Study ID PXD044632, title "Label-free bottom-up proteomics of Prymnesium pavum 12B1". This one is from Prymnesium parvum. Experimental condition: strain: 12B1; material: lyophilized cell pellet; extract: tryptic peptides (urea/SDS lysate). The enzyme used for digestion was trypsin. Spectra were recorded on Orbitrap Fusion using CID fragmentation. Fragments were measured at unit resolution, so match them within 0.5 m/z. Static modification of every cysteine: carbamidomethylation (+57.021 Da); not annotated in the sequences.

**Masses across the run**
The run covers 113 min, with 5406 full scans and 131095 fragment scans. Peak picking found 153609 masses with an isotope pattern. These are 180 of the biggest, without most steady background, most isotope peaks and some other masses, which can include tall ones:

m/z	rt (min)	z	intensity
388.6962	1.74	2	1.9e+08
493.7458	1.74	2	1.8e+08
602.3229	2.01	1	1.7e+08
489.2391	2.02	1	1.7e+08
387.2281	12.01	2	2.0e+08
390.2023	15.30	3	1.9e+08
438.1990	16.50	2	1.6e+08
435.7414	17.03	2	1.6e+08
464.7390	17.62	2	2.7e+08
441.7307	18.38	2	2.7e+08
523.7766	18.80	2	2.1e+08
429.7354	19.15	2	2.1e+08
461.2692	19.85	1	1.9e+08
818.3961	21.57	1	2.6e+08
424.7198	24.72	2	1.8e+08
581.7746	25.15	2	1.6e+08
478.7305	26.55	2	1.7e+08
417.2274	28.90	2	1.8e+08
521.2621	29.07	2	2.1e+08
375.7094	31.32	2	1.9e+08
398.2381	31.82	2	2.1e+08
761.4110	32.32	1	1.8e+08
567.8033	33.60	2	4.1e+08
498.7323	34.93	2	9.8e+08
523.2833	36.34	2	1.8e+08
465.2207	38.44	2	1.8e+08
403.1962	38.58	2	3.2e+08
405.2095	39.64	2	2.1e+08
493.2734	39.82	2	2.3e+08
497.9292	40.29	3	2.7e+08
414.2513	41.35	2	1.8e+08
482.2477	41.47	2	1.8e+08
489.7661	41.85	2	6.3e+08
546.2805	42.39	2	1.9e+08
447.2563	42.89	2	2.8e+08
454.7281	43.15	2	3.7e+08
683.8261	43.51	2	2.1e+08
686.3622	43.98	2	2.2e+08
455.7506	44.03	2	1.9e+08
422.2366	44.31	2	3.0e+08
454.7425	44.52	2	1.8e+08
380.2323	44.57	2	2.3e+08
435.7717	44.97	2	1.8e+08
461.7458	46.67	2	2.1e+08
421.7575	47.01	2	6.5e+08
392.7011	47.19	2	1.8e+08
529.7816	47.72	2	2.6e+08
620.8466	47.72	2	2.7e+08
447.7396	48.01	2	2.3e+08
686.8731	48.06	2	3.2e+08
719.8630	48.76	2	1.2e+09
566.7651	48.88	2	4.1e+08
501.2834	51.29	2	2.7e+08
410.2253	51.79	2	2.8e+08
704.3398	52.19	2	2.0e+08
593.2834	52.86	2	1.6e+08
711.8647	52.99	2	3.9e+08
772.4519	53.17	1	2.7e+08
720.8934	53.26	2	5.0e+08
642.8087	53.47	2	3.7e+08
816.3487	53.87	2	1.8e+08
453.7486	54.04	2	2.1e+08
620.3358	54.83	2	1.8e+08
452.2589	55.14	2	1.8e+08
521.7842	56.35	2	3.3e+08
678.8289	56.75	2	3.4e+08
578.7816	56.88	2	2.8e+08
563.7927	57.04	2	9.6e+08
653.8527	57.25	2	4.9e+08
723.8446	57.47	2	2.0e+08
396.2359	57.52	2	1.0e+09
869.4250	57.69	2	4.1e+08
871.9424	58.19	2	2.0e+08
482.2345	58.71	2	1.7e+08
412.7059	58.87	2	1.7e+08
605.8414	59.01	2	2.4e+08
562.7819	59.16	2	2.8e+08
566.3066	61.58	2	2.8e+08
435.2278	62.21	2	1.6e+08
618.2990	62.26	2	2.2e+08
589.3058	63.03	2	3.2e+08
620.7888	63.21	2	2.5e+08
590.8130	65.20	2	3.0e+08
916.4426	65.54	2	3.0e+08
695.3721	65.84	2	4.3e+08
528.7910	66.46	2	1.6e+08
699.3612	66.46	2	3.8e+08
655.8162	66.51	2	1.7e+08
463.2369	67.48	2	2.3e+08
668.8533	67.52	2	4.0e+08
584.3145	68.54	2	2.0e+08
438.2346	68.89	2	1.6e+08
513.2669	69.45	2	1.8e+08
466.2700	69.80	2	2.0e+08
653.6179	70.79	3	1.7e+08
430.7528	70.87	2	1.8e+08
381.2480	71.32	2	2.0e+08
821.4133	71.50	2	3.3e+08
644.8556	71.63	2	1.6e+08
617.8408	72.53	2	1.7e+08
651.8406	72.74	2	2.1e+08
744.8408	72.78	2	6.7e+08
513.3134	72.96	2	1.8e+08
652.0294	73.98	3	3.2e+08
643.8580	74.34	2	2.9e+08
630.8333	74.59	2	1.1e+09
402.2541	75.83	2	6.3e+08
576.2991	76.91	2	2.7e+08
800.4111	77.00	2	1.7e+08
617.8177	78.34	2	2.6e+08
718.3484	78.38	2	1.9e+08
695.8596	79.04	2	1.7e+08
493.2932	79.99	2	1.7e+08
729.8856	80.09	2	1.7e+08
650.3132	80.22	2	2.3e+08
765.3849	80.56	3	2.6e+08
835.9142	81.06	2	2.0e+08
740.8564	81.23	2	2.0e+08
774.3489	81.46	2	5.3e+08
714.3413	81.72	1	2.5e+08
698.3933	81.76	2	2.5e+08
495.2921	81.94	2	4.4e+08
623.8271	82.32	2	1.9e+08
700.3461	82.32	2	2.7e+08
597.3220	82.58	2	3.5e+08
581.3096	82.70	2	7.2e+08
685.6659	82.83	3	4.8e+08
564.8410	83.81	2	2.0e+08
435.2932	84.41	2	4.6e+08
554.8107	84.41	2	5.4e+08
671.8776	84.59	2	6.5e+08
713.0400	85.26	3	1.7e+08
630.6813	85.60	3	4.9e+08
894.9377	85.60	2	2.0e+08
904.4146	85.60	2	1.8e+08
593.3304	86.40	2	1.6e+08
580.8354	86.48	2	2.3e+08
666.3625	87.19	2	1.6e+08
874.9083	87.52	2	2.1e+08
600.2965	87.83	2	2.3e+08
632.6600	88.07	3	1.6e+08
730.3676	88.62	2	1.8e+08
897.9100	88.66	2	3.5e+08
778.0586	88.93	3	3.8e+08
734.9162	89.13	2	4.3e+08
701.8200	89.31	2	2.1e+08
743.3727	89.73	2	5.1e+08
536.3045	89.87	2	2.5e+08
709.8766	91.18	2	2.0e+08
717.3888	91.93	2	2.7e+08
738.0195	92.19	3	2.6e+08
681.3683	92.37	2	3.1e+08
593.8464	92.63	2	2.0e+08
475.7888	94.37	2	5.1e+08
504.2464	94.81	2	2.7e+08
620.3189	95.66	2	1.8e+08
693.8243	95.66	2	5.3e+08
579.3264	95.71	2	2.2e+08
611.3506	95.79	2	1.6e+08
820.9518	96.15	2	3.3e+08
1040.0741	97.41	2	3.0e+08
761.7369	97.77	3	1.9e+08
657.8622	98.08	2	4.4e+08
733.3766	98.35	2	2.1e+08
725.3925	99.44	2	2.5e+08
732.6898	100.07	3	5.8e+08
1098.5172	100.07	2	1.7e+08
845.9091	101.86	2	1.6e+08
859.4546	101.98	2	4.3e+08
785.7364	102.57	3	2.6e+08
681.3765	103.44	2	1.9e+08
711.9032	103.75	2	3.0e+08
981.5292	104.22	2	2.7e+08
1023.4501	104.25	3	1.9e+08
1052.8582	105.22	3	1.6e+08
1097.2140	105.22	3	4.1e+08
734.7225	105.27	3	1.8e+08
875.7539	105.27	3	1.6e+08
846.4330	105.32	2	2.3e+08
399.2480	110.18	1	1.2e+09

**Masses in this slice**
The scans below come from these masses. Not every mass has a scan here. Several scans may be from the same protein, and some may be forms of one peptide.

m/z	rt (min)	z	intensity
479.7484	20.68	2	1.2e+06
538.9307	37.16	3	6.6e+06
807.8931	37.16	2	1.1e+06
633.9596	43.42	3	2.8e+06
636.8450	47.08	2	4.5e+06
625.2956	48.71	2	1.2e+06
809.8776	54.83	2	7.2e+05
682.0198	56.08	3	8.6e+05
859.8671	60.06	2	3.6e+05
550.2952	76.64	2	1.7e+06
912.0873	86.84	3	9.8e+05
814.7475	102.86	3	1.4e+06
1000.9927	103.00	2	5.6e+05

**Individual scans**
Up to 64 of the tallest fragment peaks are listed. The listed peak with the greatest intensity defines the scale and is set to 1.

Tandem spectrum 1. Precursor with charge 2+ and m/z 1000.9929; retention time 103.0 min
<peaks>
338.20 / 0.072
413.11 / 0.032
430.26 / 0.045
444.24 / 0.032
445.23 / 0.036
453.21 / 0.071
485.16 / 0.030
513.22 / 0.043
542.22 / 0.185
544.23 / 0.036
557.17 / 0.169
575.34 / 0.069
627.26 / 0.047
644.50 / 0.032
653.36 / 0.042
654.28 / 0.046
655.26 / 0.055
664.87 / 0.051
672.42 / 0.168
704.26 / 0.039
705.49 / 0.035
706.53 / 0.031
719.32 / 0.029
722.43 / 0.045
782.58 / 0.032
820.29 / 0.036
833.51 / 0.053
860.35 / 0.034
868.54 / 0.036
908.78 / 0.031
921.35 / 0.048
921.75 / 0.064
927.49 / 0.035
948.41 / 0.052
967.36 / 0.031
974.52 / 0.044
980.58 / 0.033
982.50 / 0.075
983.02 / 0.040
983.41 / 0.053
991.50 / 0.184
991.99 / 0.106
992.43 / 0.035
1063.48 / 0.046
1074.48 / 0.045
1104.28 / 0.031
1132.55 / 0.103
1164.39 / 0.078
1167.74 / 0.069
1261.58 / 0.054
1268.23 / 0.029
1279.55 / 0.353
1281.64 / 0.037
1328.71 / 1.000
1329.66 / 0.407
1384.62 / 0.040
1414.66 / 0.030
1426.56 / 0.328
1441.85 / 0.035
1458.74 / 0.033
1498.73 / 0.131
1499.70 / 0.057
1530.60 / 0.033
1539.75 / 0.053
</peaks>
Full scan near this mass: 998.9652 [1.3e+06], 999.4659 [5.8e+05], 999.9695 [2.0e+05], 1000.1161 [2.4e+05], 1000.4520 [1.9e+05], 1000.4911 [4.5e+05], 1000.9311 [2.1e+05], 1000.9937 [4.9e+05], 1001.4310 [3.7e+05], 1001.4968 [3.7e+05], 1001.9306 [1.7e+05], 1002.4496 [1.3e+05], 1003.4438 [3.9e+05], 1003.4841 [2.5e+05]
Best candidate: QEMLGLPVEGLNMGTGPEK with an M+1 precursor (0.90)
From: Glucosamine-6-phosphate isomerase (AB1Y20_000074, A0AB34K5C1)
Matched peaks: 1328.71 -> y13 | 1329.66 -> y13 13C | 542.22 -> b5-NH3 | 991.50 -> prec-H2O(2+) | 672.42 -> b6 | 1498.73 -> y15 | 1132.55 -> y11 | 1167.74 -> b11 | 1499.70 -> y15 13C | 655.26 -> b6-NH3 | 833.51 -> y8 | 664.87 -> y13(2+) | 654.28 -> b6-H2O | 430.26 -> y4 | 1281.64 -> b12 | 868.54 -> b8 | 980.58 -> b9-NH3 | 644.50 -> a6 | 485.16 -> b4-NH3 | 719.32 -> y7

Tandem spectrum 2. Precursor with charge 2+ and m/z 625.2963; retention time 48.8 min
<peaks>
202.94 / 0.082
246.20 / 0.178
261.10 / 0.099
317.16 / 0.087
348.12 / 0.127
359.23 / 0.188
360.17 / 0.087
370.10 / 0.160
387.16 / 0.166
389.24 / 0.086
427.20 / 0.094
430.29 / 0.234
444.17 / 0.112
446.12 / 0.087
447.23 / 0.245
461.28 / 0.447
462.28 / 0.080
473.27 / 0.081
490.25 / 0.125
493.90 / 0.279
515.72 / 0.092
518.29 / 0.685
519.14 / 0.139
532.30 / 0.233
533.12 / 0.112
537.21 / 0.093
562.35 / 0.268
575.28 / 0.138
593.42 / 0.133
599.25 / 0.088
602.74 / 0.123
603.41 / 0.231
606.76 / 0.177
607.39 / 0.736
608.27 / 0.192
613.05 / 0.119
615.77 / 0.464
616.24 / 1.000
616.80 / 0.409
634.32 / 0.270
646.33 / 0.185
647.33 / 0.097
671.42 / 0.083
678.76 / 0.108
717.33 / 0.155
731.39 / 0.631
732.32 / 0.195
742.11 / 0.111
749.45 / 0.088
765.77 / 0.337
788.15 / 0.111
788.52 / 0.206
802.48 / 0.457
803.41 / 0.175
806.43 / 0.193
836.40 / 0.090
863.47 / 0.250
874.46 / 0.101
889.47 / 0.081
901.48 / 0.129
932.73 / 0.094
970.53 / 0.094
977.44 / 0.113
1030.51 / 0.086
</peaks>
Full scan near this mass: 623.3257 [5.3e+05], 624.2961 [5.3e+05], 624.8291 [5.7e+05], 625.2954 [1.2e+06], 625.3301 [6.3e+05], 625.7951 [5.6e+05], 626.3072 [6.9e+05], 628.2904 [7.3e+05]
Best candidate: TGNNGGDGFALAR (0.99)
From: YjeF N-terminal domain-containing protein (AB1Y20_010145, A0AB34K6C7)
Matched peaks: 634.32 -> y6 | 863.47 -> y9 | 430.29 -> y4 | 806.43 -> y8 | 359.23 -> y3 | 246.20 -> y2 | 387.16 -> b4 | 370.10 -> b4-NH3 | 977.44 -> y10 | 444.17 -> b5 | 427.20 -> b5-NH3 | 599.25 -> b7-NH3 | 749.45 -> y7

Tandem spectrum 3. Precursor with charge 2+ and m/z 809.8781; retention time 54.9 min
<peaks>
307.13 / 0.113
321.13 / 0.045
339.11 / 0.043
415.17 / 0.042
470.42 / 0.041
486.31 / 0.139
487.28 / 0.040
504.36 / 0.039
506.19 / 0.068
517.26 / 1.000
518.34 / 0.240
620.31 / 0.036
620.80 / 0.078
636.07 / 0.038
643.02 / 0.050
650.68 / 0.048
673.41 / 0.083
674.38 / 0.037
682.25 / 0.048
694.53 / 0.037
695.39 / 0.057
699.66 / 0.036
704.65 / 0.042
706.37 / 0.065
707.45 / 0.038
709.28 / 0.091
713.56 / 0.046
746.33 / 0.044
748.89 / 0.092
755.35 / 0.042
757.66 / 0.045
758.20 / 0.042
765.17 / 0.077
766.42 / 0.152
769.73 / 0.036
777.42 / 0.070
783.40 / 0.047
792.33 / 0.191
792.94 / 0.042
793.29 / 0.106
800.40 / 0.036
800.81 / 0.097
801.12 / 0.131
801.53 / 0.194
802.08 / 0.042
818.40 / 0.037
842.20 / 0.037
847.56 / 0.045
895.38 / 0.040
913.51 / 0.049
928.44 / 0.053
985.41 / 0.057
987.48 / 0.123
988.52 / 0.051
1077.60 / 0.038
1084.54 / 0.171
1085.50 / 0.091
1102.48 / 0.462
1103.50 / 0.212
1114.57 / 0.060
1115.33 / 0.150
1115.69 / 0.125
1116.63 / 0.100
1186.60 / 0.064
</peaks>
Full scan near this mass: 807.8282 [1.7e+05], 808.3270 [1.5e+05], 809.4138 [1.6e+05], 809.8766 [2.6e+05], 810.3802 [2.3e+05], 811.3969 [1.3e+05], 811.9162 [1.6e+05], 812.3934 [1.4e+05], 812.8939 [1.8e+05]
Best candidate: ETAMAQGEGAGVPLCK (0.99)
From: Amine oxidase domain-containing protein (AB1Y20_006068, A0AB34J439)
Matched peaks: 517.26 -> y4 | 1102.48 -> b12 | 518.34 -> y4 13C | 1103.50 -> b12 13C | 1084.54 -> b12-H2O | 1115.33 -> y11 | 486.31 -> b5-H2O | 987.48 -> y10 | 307.13 -> y2 | 800.81 -> prec-H2O(2+) | 673.41 -> y6 | 1186.60 -> y12 | 985.41 -> b11-H2O | 928.44 -> b10-H2O | 988.52 -> y10 13C | 913.51 -> y9-NH3 | 415.17 -> b4-H2O | 487.28 -> b5-H2O 13C | 504.36 -> b5 | 674.38 -> y6 13C | 818.40 -> b8 | 800.40 -> b8-H2O

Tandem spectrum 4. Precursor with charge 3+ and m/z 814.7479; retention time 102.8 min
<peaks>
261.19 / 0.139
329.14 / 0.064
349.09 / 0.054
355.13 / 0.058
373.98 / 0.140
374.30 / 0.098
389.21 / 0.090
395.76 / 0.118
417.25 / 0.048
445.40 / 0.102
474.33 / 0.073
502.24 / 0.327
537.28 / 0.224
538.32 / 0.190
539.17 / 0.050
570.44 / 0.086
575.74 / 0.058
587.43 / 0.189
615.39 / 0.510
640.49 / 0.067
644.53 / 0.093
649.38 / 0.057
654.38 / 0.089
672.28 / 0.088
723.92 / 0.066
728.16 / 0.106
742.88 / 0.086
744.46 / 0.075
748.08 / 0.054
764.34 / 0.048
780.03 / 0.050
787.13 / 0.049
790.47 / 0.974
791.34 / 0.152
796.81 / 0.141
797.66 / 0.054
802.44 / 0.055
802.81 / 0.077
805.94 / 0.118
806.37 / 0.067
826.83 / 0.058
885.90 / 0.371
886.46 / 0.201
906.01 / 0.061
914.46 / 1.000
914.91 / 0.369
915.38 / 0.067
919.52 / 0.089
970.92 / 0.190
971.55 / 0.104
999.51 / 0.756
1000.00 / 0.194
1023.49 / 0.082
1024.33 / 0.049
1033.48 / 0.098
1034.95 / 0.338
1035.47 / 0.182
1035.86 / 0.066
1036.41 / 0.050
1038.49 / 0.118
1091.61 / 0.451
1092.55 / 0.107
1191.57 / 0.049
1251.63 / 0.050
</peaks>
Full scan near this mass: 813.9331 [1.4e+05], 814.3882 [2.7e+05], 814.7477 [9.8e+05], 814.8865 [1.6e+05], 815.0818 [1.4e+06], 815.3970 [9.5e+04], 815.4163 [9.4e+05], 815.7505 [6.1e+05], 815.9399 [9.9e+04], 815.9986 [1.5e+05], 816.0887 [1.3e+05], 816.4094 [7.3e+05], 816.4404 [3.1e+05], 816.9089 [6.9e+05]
Best candidate: LFLAGIGPDGHIAFNEPGSSLSSR (0.99)
From: Glucosamine-6-phosphate isomerase (AB1Y20_000074, A0AB34K5C1)
Matched peaks: 914.46 -> y18(2+) | 790.47 -> y8 | 999.51 -> y20(2+) | 615.39 -> b6 | 1091.61 -> y22(2+) | 885.90 -> y17(2+) | 1034.95 -> y21(2+) | 502.24 -> b5 | 970.92 -> y19(2+) | 587.43 -> b12-H2O(2+) or a6 | 791.34 -> y8 13C | 261.19 -> b2 | 1038.49 -> b21-H2O(2+) | 395.76 -> y8(2+) | 728.16 -> y22(3+) | 445.40 -> b4 | 1033.48 -> y10 | 374.30 -> b3 | 654.38 -> b7-H2O | 919.52 -> y9 | 672.28 -> b7 | 474.33 -> a5 | 826.83 -> b16(2+) | 349.09 -> y3 | 1251.63 -> y12 | 780.03 -> y15(2+) | 1191.57 -> b12 | 417.25 -> a4

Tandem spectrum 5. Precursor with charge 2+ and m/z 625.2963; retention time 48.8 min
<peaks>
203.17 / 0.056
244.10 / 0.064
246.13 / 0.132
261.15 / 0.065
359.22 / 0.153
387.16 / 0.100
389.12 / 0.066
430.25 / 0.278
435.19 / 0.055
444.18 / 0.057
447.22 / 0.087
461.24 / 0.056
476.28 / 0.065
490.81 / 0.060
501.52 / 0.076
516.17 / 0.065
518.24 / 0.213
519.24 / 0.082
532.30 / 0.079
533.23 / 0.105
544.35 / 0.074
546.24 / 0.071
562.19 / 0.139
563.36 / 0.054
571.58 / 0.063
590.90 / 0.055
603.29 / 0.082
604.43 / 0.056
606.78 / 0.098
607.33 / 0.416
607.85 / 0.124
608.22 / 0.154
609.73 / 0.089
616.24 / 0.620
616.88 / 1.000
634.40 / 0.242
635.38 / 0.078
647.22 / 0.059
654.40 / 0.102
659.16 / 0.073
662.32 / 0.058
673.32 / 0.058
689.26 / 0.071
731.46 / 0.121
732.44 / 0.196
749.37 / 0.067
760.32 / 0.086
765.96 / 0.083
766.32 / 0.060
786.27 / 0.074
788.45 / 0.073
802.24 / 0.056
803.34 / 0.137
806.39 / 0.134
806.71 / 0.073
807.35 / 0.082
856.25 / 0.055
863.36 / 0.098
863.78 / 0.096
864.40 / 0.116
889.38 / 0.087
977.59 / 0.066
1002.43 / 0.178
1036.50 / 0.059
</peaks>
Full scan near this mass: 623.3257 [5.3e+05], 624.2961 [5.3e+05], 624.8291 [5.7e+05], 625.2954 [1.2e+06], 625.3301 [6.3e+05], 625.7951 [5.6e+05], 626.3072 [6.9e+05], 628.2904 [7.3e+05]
The same precursor as scan 2 and at about the same time. Shared peaks include that scan's y2, y3, y4, y6, y7, y8, y9 and y10.
Best candidate: TGNNGGDGFALAR (0.99)
From: YjeF N-terminal domain-containing protein (AB1Y20_010145, A0AB34K6C7)
Matched peaks: 430.25 -> y4 | 634.40 -> y6 | 732.44 -> y7-NH3 | 359.22 -> y3 | 803.34 -> b9-NH3 | 806.39 -> y8 | 246.13 -> y2 | 731.46 -> y7-H2O | 387.16 -> b4 | 863.36 -> y9 | 635.38 -> y6 13C | 788.45 -> y8-H2O | 546.24 -> y11(2+) | 749.37 -> y7 | 977.59 -> y10 | 673.32 -> b8 | 444.18 -> b5 | 802.24 -> b9-H2O

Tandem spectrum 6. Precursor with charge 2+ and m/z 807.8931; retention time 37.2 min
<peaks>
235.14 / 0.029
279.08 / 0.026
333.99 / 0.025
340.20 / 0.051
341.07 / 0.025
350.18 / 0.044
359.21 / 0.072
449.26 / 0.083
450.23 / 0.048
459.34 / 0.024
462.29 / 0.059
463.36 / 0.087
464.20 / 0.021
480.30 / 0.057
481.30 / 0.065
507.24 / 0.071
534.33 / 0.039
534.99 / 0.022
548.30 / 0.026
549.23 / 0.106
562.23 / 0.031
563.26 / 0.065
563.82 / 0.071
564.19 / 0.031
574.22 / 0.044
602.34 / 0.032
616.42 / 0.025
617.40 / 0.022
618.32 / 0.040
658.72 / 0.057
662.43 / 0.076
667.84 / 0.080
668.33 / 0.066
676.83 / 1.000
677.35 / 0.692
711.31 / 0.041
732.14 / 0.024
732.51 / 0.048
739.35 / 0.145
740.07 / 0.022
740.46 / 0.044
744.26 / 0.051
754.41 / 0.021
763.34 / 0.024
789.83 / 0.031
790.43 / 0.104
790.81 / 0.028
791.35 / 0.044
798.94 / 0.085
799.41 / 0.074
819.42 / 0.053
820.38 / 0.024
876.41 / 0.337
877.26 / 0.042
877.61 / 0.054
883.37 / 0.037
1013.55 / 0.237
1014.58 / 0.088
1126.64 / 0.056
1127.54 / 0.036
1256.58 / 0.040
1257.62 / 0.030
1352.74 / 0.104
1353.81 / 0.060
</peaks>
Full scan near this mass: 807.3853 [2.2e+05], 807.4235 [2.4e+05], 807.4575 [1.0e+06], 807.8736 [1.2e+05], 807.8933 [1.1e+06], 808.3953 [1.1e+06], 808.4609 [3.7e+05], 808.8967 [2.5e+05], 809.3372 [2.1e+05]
Best candidate: YVPELHGSGTTNPSR (0.99)
From: PBP domain-containing protein (AB1Y20_002553, A0AB34J9D1)
Matched peaks: 676.83 -> y13(2+) | 876.41 -> y9 | 1013.55 -> y10 | 739.35 -> b6 | 1352.74 -> y13 | 1014.58 -> y10 13C | 798.94 -> prec-H2O(2+) | 667.84 -> y13-H2O(2+) | 359.21 -> y3 | 507.24 -> y10(2+) | 563.82 -> y11(2+) | 1126.64 -> y11 | 819.42 -> y8 | 732.51 -> y7 | 877.26 -> y9 13C | 1256.58 -> b12 | 883.37 -> b8 | 1127.54 -> y11 13C | 602.34 -> b5 | 1257.62 -> b12 13C | 235.14 -> a2 | 820.38 -> y8 13C

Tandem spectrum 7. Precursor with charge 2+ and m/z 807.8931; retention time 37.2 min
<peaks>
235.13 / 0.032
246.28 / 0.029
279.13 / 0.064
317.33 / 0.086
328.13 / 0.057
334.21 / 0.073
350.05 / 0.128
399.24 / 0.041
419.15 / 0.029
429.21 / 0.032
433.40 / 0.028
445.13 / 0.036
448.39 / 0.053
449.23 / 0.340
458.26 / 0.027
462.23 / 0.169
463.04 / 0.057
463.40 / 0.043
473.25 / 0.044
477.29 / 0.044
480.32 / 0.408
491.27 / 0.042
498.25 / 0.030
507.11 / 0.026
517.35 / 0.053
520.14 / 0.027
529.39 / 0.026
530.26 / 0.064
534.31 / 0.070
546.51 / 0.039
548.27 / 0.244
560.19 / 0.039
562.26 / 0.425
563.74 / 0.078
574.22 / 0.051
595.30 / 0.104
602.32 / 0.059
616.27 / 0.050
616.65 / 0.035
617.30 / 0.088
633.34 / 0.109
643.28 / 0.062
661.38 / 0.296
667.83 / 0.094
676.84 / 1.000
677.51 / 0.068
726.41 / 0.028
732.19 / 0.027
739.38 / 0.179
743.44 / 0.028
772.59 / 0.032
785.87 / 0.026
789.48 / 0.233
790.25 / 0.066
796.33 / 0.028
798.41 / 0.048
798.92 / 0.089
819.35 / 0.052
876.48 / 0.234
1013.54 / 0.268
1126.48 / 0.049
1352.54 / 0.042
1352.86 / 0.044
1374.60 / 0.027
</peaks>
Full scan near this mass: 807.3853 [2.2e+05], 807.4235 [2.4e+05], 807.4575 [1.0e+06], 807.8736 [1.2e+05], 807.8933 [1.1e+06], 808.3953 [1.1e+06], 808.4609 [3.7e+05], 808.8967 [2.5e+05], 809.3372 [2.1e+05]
Same precursor as scan 6 and at about the same time. Recurring here: that scan's b5, b6, y8, y9, y10, y11, y13 and y13(2+).
Best candidate: YVPELHGSGTTNPSR (0.99)
From: PBP domain-containing protein (AB1Y20_002553, A0AB34J9D1)
Matched peaks: 676.84 -> y13(2+) | 1013.54 -> y10 | 876.48 -> y9 | 739.38 -> b6 | 667.83 -> y13-H2O(2+) | 798.92 -> prec-H2O(2+) | 602.32 -> b5 | 819.35 -> y8 | 1126.48 -> y11 | 1352.86 -> y13 | 473.25 -> y4 | 235.13 -> a2 | 796.33 -> b7 | 726.41 -> y14(2+)

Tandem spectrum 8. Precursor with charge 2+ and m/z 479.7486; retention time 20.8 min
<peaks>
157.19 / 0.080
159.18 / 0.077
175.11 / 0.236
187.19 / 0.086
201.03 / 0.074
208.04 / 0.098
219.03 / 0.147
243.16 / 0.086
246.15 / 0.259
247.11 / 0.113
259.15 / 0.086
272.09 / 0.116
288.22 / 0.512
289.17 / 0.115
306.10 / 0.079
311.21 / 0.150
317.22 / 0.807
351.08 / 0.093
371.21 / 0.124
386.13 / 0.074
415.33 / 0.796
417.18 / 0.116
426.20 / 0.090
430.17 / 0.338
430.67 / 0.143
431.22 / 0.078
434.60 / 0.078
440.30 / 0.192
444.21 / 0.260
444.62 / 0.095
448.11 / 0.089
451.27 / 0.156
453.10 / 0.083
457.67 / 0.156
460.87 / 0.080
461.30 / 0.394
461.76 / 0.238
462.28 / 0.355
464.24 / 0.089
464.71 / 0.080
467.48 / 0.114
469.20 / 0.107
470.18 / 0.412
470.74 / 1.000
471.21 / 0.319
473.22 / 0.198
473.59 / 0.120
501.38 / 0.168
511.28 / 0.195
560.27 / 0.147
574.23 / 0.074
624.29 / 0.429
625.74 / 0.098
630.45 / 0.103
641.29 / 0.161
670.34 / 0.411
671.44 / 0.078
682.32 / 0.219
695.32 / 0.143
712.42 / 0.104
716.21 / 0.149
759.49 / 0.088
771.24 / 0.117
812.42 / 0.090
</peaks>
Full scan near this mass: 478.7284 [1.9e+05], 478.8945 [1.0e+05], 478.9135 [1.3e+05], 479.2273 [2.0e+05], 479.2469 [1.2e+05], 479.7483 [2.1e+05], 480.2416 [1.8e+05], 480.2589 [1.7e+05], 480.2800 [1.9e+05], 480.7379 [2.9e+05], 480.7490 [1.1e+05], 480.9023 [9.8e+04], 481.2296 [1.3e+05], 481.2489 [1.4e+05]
Best candidate: EQAEAIAAR (0.90); AEQEALAAR (0.05)
The evidence is split between these peptides.
From: Pre-mRNA-processing factor 17 (AB1Y20_016386, A0AB34IF25)
Matched peaks (first sequence): 470.74 -> prec-H2O(2+) | 317.22 -> y3 | 415.33 -> y8(2+) | 624.29 -> b6-H2O | 430.17 -> y4 | 246.15 -> y2 | 175.11 -> y1 | 511.28 -> b5-H2O | 501.38 -> y5 | 311.21 -> b3-H2O | 695.32 -> b7-H2O | 630.45 -> y6 | 812.42 -> y8-NH3 | 157.19 -> y1-H2O

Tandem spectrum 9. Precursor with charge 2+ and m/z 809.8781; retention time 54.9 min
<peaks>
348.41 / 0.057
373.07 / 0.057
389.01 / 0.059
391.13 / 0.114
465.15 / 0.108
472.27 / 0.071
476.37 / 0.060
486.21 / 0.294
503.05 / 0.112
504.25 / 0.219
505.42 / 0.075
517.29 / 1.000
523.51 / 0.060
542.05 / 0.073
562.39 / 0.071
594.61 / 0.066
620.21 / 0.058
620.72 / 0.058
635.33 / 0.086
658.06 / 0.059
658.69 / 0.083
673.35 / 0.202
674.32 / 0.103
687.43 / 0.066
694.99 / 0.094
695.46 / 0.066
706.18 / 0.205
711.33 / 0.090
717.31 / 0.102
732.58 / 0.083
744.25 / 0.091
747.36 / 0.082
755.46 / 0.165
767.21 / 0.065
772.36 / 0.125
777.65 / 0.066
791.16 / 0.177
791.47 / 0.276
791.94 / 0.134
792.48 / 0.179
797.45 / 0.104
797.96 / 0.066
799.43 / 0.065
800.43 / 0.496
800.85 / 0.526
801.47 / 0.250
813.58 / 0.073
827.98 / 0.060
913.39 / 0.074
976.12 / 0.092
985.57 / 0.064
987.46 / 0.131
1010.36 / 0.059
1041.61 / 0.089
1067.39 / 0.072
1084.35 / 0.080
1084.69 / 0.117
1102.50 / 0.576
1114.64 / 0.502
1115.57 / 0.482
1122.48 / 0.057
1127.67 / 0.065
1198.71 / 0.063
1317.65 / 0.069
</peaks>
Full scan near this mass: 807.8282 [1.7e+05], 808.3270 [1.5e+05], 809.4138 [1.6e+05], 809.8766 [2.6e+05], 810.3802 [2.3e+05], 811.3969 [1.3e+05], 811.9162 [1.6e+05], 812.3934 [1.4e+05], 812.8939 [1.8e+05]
The same precursor as scan 3 and at about the same time. Recurring here: scan 3's b5, b12, y4, y6, y10 and y11.
Best candidate: ETAMAQGEGAGVPLCK (0.99)
From: Amine oxidase domain-containing protein (AB1Y20_006068, A0AB34J439)
Matched peaks: 517.29 -> y4 | 1102.50 -> b12 | 800.85 -> prec-H2O(2+) | 1115.57 -> y11 | 486.21 -> b5-H2O | 504.25 -> b5 | 673.35 -> y6 | 987.46 -> y10 | 674.32 -> y6 13C | 694.99 -> y14(2+) | 505.42 -> b5 13C | 913.39 -> y9-NH3 | 1317.65 -> y13 | 476.37 -> a5

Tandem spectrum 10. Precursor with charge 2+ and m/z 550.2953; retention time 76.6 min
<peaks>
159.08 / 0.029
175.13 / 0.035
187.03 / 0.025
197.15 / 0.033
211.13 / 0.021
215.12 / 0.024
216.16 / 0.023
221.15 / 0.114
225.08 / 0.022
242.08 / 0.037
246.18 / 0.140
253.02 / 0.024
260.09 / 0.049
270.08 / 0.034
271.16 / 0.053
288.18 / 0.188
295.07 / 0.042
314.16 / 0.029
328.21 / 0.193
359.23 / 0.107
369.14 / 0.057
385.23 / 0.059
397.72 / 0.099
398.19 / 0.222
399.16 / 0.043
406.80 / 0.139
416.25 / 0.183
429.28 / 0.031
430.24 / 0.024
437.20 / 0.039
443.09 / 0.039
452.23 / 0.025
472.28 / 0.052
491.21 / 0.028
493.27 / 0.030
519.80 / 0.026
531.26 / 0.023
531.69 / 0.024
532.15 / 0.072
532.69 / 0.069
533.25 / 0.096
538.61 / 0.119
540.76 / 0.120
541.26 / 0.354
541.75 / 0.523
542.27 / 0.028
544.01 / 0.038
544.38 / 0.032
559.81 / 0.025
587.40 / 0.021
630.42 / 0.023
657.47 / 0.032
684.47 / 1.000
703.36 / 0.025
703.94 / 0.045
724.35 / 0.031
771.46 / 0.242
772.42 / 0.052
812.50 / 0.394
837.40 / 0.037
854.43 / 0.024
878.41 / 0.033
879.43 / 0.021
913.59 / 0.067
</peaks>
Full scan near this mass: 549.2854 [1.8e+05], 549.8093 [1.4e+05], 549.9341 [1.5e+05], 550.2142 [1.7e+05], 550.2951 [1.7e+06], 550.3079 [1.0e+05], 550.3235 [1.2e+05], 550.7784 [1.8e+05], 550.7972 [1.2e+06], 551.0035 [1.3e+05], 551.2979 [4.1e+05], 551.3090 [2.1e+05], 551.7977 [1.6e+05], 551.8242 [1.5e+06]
Best candidate: WTQPDLLAR (0.99)
From: Uncharacterized protein (AB1Y20_022508, A0AB34JGG4)
Matched peaks: 684.47 -> y6 | 541.75 -> prec-H2O(2+) | 812.50 -> y7 | 398.19 -> b3-H2O | 288.18 -> b2 | 416.25 -> b3 | 246.18 -> y2 | 406.80 -> y7(2+) | 359.23 -> y3 | 397.72 -> y7-H2O(2+) | 913.59 -> y8 | 472.28 -> y4 | 260.09 -> a2 | 837.40 -> b7-NH3 | 175.13 -> y1 | 270.08 -> b2-H2O | 724.35 -> b6-NH3 | 854.43 -> b7 | 587.40 -> y5

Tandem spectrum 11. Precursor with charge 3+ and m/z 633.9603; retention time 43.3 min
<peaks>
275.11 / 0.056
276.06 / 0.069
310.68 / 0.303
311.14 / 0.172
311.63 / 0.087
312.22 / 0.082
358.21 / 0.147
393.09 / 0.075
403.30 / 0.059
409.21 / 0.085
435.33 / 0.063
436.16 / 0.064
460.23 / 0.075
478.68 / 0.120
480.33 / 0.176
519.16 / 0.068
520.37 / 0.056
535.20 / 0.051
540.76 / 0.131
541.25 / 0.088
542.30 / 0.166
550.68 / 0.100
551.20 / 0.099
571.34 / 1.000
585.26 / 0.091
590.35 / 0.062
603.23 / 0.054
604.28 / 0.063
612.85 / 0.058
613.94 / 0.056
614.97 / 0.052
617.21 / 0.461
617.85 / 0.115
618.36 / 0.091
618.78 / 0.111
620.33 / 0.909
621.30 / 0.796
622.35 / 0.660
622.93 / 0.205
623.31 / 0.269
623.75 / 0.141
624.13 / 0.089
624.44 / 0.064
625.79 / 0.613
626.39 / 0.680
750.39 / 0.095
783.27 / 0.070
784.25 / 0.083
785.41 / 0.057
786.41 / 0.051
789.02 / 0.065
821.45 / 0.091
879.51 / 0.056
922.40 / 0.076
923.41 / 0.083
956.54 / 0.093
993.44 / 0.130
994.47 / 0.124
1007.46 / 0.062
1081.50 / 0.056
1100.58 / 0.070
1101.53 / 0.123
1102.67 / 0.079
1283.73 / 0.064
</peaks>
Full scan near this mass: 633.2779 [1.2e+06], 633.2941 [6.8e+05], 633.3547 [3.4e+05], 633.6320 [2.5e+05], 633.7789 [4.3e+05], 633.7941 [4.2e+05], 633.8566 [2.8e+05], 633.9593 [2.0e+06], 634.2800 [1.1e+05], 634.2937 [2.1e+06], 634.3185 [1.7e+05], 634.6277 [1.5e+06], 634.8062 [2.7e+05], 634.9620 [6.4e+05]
Best candidate: none found

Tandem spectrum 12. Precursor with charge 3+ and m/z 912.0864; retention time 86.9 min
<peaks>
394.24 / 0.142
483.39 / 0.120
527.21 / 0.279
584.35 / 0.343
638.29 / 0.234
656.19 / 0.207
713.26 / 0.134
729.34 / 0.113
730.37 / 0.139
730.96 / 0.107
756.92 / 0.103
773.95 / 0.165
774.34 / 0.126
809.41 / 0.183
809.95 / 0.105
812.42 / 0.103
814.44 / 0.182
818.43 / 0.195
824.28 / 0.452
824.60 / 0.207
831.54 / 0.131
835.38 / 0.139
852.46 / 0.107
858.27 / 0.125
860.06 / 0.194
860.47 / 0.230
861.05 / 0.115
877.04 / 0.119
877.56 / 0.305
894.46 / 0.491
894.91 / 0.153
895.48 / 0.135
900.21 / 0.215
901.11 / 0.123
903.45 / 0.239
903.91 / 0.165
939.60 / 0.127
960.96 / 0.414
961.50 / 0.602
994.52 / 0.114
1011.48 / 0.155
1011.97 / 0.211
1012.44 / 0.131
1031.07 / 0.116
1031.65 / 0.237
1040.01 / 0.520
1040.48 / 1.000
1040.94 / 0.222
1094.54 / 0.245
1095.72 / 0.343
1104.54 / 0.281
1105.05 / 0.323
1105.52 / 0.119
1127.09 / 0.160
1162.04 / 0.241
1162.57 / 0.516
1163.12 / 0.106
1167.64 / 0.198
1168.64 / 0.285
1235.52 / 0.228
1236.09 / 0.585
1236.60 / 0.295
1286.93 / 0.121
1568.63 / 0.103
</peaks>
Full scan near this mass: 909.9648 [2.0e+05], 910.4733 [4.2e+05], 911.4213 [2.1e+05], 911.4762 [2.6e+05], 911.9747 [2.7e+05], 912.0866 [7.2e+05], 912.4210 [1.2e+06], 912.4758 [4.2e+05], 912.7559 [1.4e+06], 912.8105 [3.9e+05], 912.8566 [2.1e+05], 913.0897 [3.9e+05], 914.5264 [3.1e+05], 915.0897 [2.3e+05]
Best candidate: YTFDEGTSDTAYNTGTASGSHLLLGR (0.99)
From: Receptor ligand binding region domain-containing protein (AB1Y20_006043, A0AB34J1F1)
Matched peaks: 1040.48 -> y21(2+) | 824.28 -> y24(3+) | 960.96 -> y19(2+) | 1095.72 -> y22-H2O(2+) | 1168.64 -> y12 | 1104.54 -> y22(2+) | 527.21 -> b4 | 1094.54 -> y11-NH3 | 1162.04 -> y23(2+) | 638.29 -> b5-H2O | 1235.52 -> y24(2+) | 1011.97 -> y20(2+) | 656.19 -> b5 | 860.06 -> y17(2+) | 809.41 -> y16(2+) | 814.44 -> b7 | 773.95 -> y15(2+) | 394.24 -> b3-H2O | 713.26 -> b6 | 939.60 -> y9 | 852.46 -> y8 | 812.42 -> b15(2+)

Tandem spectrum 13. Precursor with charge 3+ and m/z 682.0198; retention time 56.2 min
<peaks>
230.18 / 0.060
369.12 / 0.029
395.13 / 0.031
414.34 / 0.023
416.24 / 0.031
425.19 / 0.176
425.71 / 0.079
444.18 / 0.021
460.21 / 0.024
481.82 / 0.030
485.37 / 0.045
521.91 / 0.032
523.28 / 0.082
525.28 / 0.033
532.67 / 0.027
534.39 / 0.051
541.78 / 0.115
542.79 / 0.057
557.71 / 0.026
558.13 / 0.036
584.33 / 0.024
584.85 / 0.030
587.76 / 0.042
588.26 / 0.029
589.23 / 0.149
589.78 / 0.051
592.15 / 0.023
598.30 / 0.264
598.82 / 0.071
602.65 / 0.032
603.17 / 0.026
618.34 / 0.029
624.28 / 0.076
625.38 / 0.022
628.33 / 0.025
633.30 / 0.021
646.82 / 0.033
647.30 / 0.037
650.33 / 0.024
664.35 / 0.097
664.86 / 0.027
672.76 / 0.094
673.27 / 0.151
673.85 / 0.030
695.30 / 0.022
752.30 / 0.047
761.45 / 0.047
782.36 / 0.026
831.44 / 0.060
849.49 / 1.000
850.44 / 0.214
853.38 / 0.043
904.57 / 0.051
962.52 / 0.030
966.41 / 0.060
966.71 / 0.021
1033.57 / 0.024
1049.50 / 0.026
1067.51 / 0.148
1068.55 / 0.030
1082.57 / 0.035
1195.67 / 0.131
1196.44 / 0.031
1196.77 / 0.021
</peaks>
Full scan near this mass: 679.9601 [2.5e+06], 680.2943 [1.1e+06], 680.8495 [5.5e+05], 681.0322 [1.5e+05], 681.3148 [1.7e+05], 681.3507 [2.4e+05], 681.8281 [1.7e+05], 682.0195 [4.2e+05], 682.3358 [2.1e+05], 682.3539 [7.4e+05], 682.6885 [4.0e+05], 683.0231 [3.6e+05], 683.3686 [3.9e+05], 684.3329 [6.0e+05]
Best candidate: TKPNAANTAAAALPGATGAGYR (0.90)
From: Uncharacterized protein (AB1Y20_022241, A0AB34JFR7)
Matched peaks: 849.49 -> y9 | 598.30 -> b13(2+) | 850.44 -> y9 13C | 425.19 -> y9(2+) | 589.23 -> b13-H2O(2+) | 1195.67 -> b13 | 541.78 -> b12(2+) | 523.28 -> y5 | 624.28 -> y6 | 230.18 -> b2 | 831.44 -> y9-H2O | 761.45 -> b17(2+) | 752.30 -> y8 | 1082.57 -> b12 | 646.82 -> b14(2+) | 395.13 -> y3 | 962.52 -> y10 | 481.82 -> y10(2+) | 1033.57 -> y11 | 625.38 -> y6 13C | 695.30 -> y7

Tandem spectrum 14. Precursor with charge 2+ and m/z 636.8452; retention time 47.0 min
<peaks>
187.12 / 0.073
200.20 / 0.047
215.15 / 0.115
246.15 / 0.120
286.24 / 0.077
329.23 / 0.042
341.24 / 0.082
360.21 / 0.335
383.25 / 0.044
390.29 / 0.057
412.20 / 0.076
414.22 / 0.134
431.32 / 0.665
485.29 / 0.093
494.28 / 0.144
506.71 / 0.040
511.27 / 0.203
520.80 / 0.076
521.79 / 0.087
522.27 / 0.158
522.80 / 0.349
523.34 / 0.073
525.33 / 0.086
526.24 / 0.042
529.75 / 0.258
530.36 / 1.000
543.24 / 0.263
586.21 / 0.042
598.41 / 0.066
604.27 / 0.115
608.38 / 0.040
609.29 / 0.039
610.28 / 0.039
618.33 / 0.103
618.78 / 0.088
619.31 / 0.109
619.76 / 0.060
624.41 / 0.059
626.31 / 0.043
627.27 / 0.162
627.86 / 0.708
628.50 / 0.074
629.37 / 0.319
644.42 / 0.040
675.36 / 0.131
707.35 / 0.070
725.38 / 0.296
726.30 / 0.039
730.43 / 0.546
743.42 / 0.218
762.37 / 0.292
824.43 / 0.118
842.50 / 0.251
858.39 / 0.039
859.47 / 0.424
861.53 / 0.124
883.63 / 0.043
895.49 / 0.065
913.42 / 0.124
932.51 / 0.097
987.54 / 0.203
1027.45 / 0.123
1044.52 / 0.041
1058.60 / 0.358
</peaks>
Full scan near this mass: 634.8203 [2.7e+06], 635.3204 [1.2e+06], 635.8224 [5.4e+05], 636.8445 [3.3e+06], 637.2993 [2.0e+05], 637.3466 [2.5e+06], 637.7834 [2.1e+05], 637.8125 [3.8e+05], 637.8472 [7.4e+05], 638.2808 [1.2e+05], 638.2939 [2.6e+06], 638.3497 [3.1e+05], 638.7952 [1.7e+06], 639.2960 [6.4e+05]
Best candidate: TLAQETVVANAR (0.99)
From: Glucosamine-6-phosphate isomerase (AB1Y20_000074, A0AB34K5C1)
Matched peaks: 530.36 -> y5 | 627.86 -> prec-H2O(2+) | 431.32 -> y4 | 730.43 -> y7 | 859.47 -> y8 | 1058.60 -> y10 | 360.21 -> y3 | 629.37 -> y6 | 725.38 -> b7-H2O | 543.24 -> b5 | 529.75 -> y10(2+) | 842.50 -> b8 | 743.42 -> b7 | 987.54 -> y9 | 627.27 -> b6-NH3 | 494.28 -> y9(2+) | 414.22 -> b4 | 913.42 -> b9 | 1027.45 -> b10 | 246.15 -> y2 | 824.43 -> b8-H2O | 215.15 -> b2 | 485.29 -> y9-H2O(2+) | 525.33 -> b5-H2O | 286.24 -> b3 | 520.80 -> y10-H2O(2+) | 187.12 -> a2 | 895.49 -> b9-H2O | 626.31 -> b6-H2O | 644.42 -> b6

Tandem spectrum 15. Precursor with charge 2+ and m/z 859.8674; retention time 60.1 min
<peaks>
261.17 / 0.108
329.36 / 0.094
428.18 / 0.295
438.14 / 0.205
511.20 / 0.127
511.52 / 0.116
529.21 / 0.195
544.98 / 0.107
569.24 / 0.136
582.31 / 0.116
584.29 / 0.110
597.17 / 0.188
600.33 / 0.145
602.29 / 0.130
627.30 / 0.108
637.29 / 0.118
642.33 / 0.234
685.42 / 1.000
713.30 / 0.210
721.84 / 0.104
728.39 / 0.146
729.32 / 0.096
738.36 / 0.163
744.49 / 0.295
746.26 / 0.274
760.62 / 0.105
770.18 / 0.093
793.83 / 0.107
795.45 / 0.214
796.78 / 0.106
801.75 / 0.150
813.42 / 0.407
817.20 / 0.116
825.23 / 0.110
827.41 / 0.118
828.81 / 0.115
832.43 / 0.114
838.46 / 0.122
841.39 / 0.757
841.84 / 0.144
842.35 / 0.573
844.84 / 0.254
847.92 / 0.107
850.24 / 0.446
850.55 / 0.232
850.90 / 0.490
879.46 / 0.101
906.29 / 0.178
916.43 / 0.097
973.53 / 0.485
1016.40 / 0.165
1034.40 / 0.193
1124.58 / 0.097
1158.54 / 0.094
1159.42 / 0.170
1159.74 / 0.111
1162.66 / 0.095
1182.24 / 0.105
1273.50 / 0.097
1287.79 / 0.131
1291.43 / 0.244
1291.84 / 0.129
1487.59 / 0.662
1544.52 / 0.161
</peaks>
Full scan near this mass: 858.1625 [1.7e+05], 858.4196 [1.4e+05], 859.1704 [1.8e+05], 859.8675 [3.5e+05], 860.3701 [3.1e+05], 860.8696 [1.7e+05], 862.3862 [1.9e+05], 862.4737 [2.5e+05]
Best candidate: DQTSQWCQPCPVGR (0.99)
From: Receptor ligand binding region domain-containing protein (AB1Y20_006043, A0AB34J1F1)
Matched peaks: 685.42 -> y6 | 1487.59 -> b12 | 850.90 -> prec-H2O(2+) | 973.53 -> y8 | 813.42 -> y7 | 428.18 -> y4 | 746.26 -> b6 | 1291.43 -> b10 | 1034.40 -> b8 | 906.29 -> b7 | 1159.42 -> y9 | 1016.40 -> b8-H2O | 738.36 -> y12(2+) | 1544.52 -> b13 | 1273.50 -> b10-H2O

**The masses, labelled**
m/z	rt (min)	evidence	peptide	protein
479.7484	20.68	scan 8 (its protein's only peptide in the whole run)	EQAEAIAAR	Pre-mRNA-processing factor 17 (A0AB34IF25) (rests on one peptide)
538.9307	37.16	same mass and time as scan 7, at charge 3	YVPELHGSGTTNPSR	PBP domain-containing protein (A0AB34J9D1)
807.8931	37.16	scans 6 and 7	YVPELHGSGTTNPSR	PBP domain-containing protein (A0AB34J9D1)
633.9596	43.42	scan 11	unlabelled	-
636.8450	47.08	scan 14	TLAQETVVANAR	Glucosamine-6-phosphate isomerase (A0AB34K5C1)
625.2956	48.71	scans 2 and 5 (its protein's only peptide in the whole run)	TGNNGGDGFALAR	YjeF N-terminal domain-containing protein (A0AB34K6C7) (rests on one peptide)
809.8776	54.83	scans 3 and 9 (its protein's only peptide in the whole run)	ETAMAQGEGAGVPLCK	Amine oxidase domain-containing protein (A0AB34J439) (rests on one peptide)
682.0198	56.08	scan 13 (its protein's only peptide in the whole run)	TKPNAANTAAAALPGATGAGYR	Uncharacterized protein (A0AB34JFR7) (rests on one peptide)
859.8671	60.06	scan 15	DQTSQWCQPCPVGR	Receptor ligand binding region domain-containing protein (A0AB34J1F1)
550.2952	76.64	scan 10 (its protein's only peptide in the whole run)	WTQPDLLAR	Uncharacterized protein (A0AB34JGG4) (rests on one peptide)
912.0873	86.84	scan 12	YTFDEGTSDTAYNTGTASGSHLLLGR	Receptor ligand binding region domain-containing protein (A0AB34J1F1)
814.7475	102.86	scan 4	LFLAGIGPDGHIAFNEPGSSLSSR	Glucosamine-6-phosphate isomerase (A0AB34K5C1)
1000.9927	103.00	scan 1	QEMLGLPVEGLNMGTGPEK with an M+1 precursor	Glucosamine-6-phosphate isomerase (A0AB34K5C1)

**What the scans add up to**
- Scans 1, 4 and 14: 3 peptides of Glucosamine-6-phosphate isomerase (AB1Y20_000074, A0AB34K5C1). These scans cover residues 133-156, 161-172 and 262-280 of its 287 residues.
- Scans 12 and 15: 2 peptides of Receptor ligand binding region domain-containing protein (AB1Y20_006043, A0AB34J1F1). These scans cover residues 233-258 and 1342-1355 of its 2071 residues.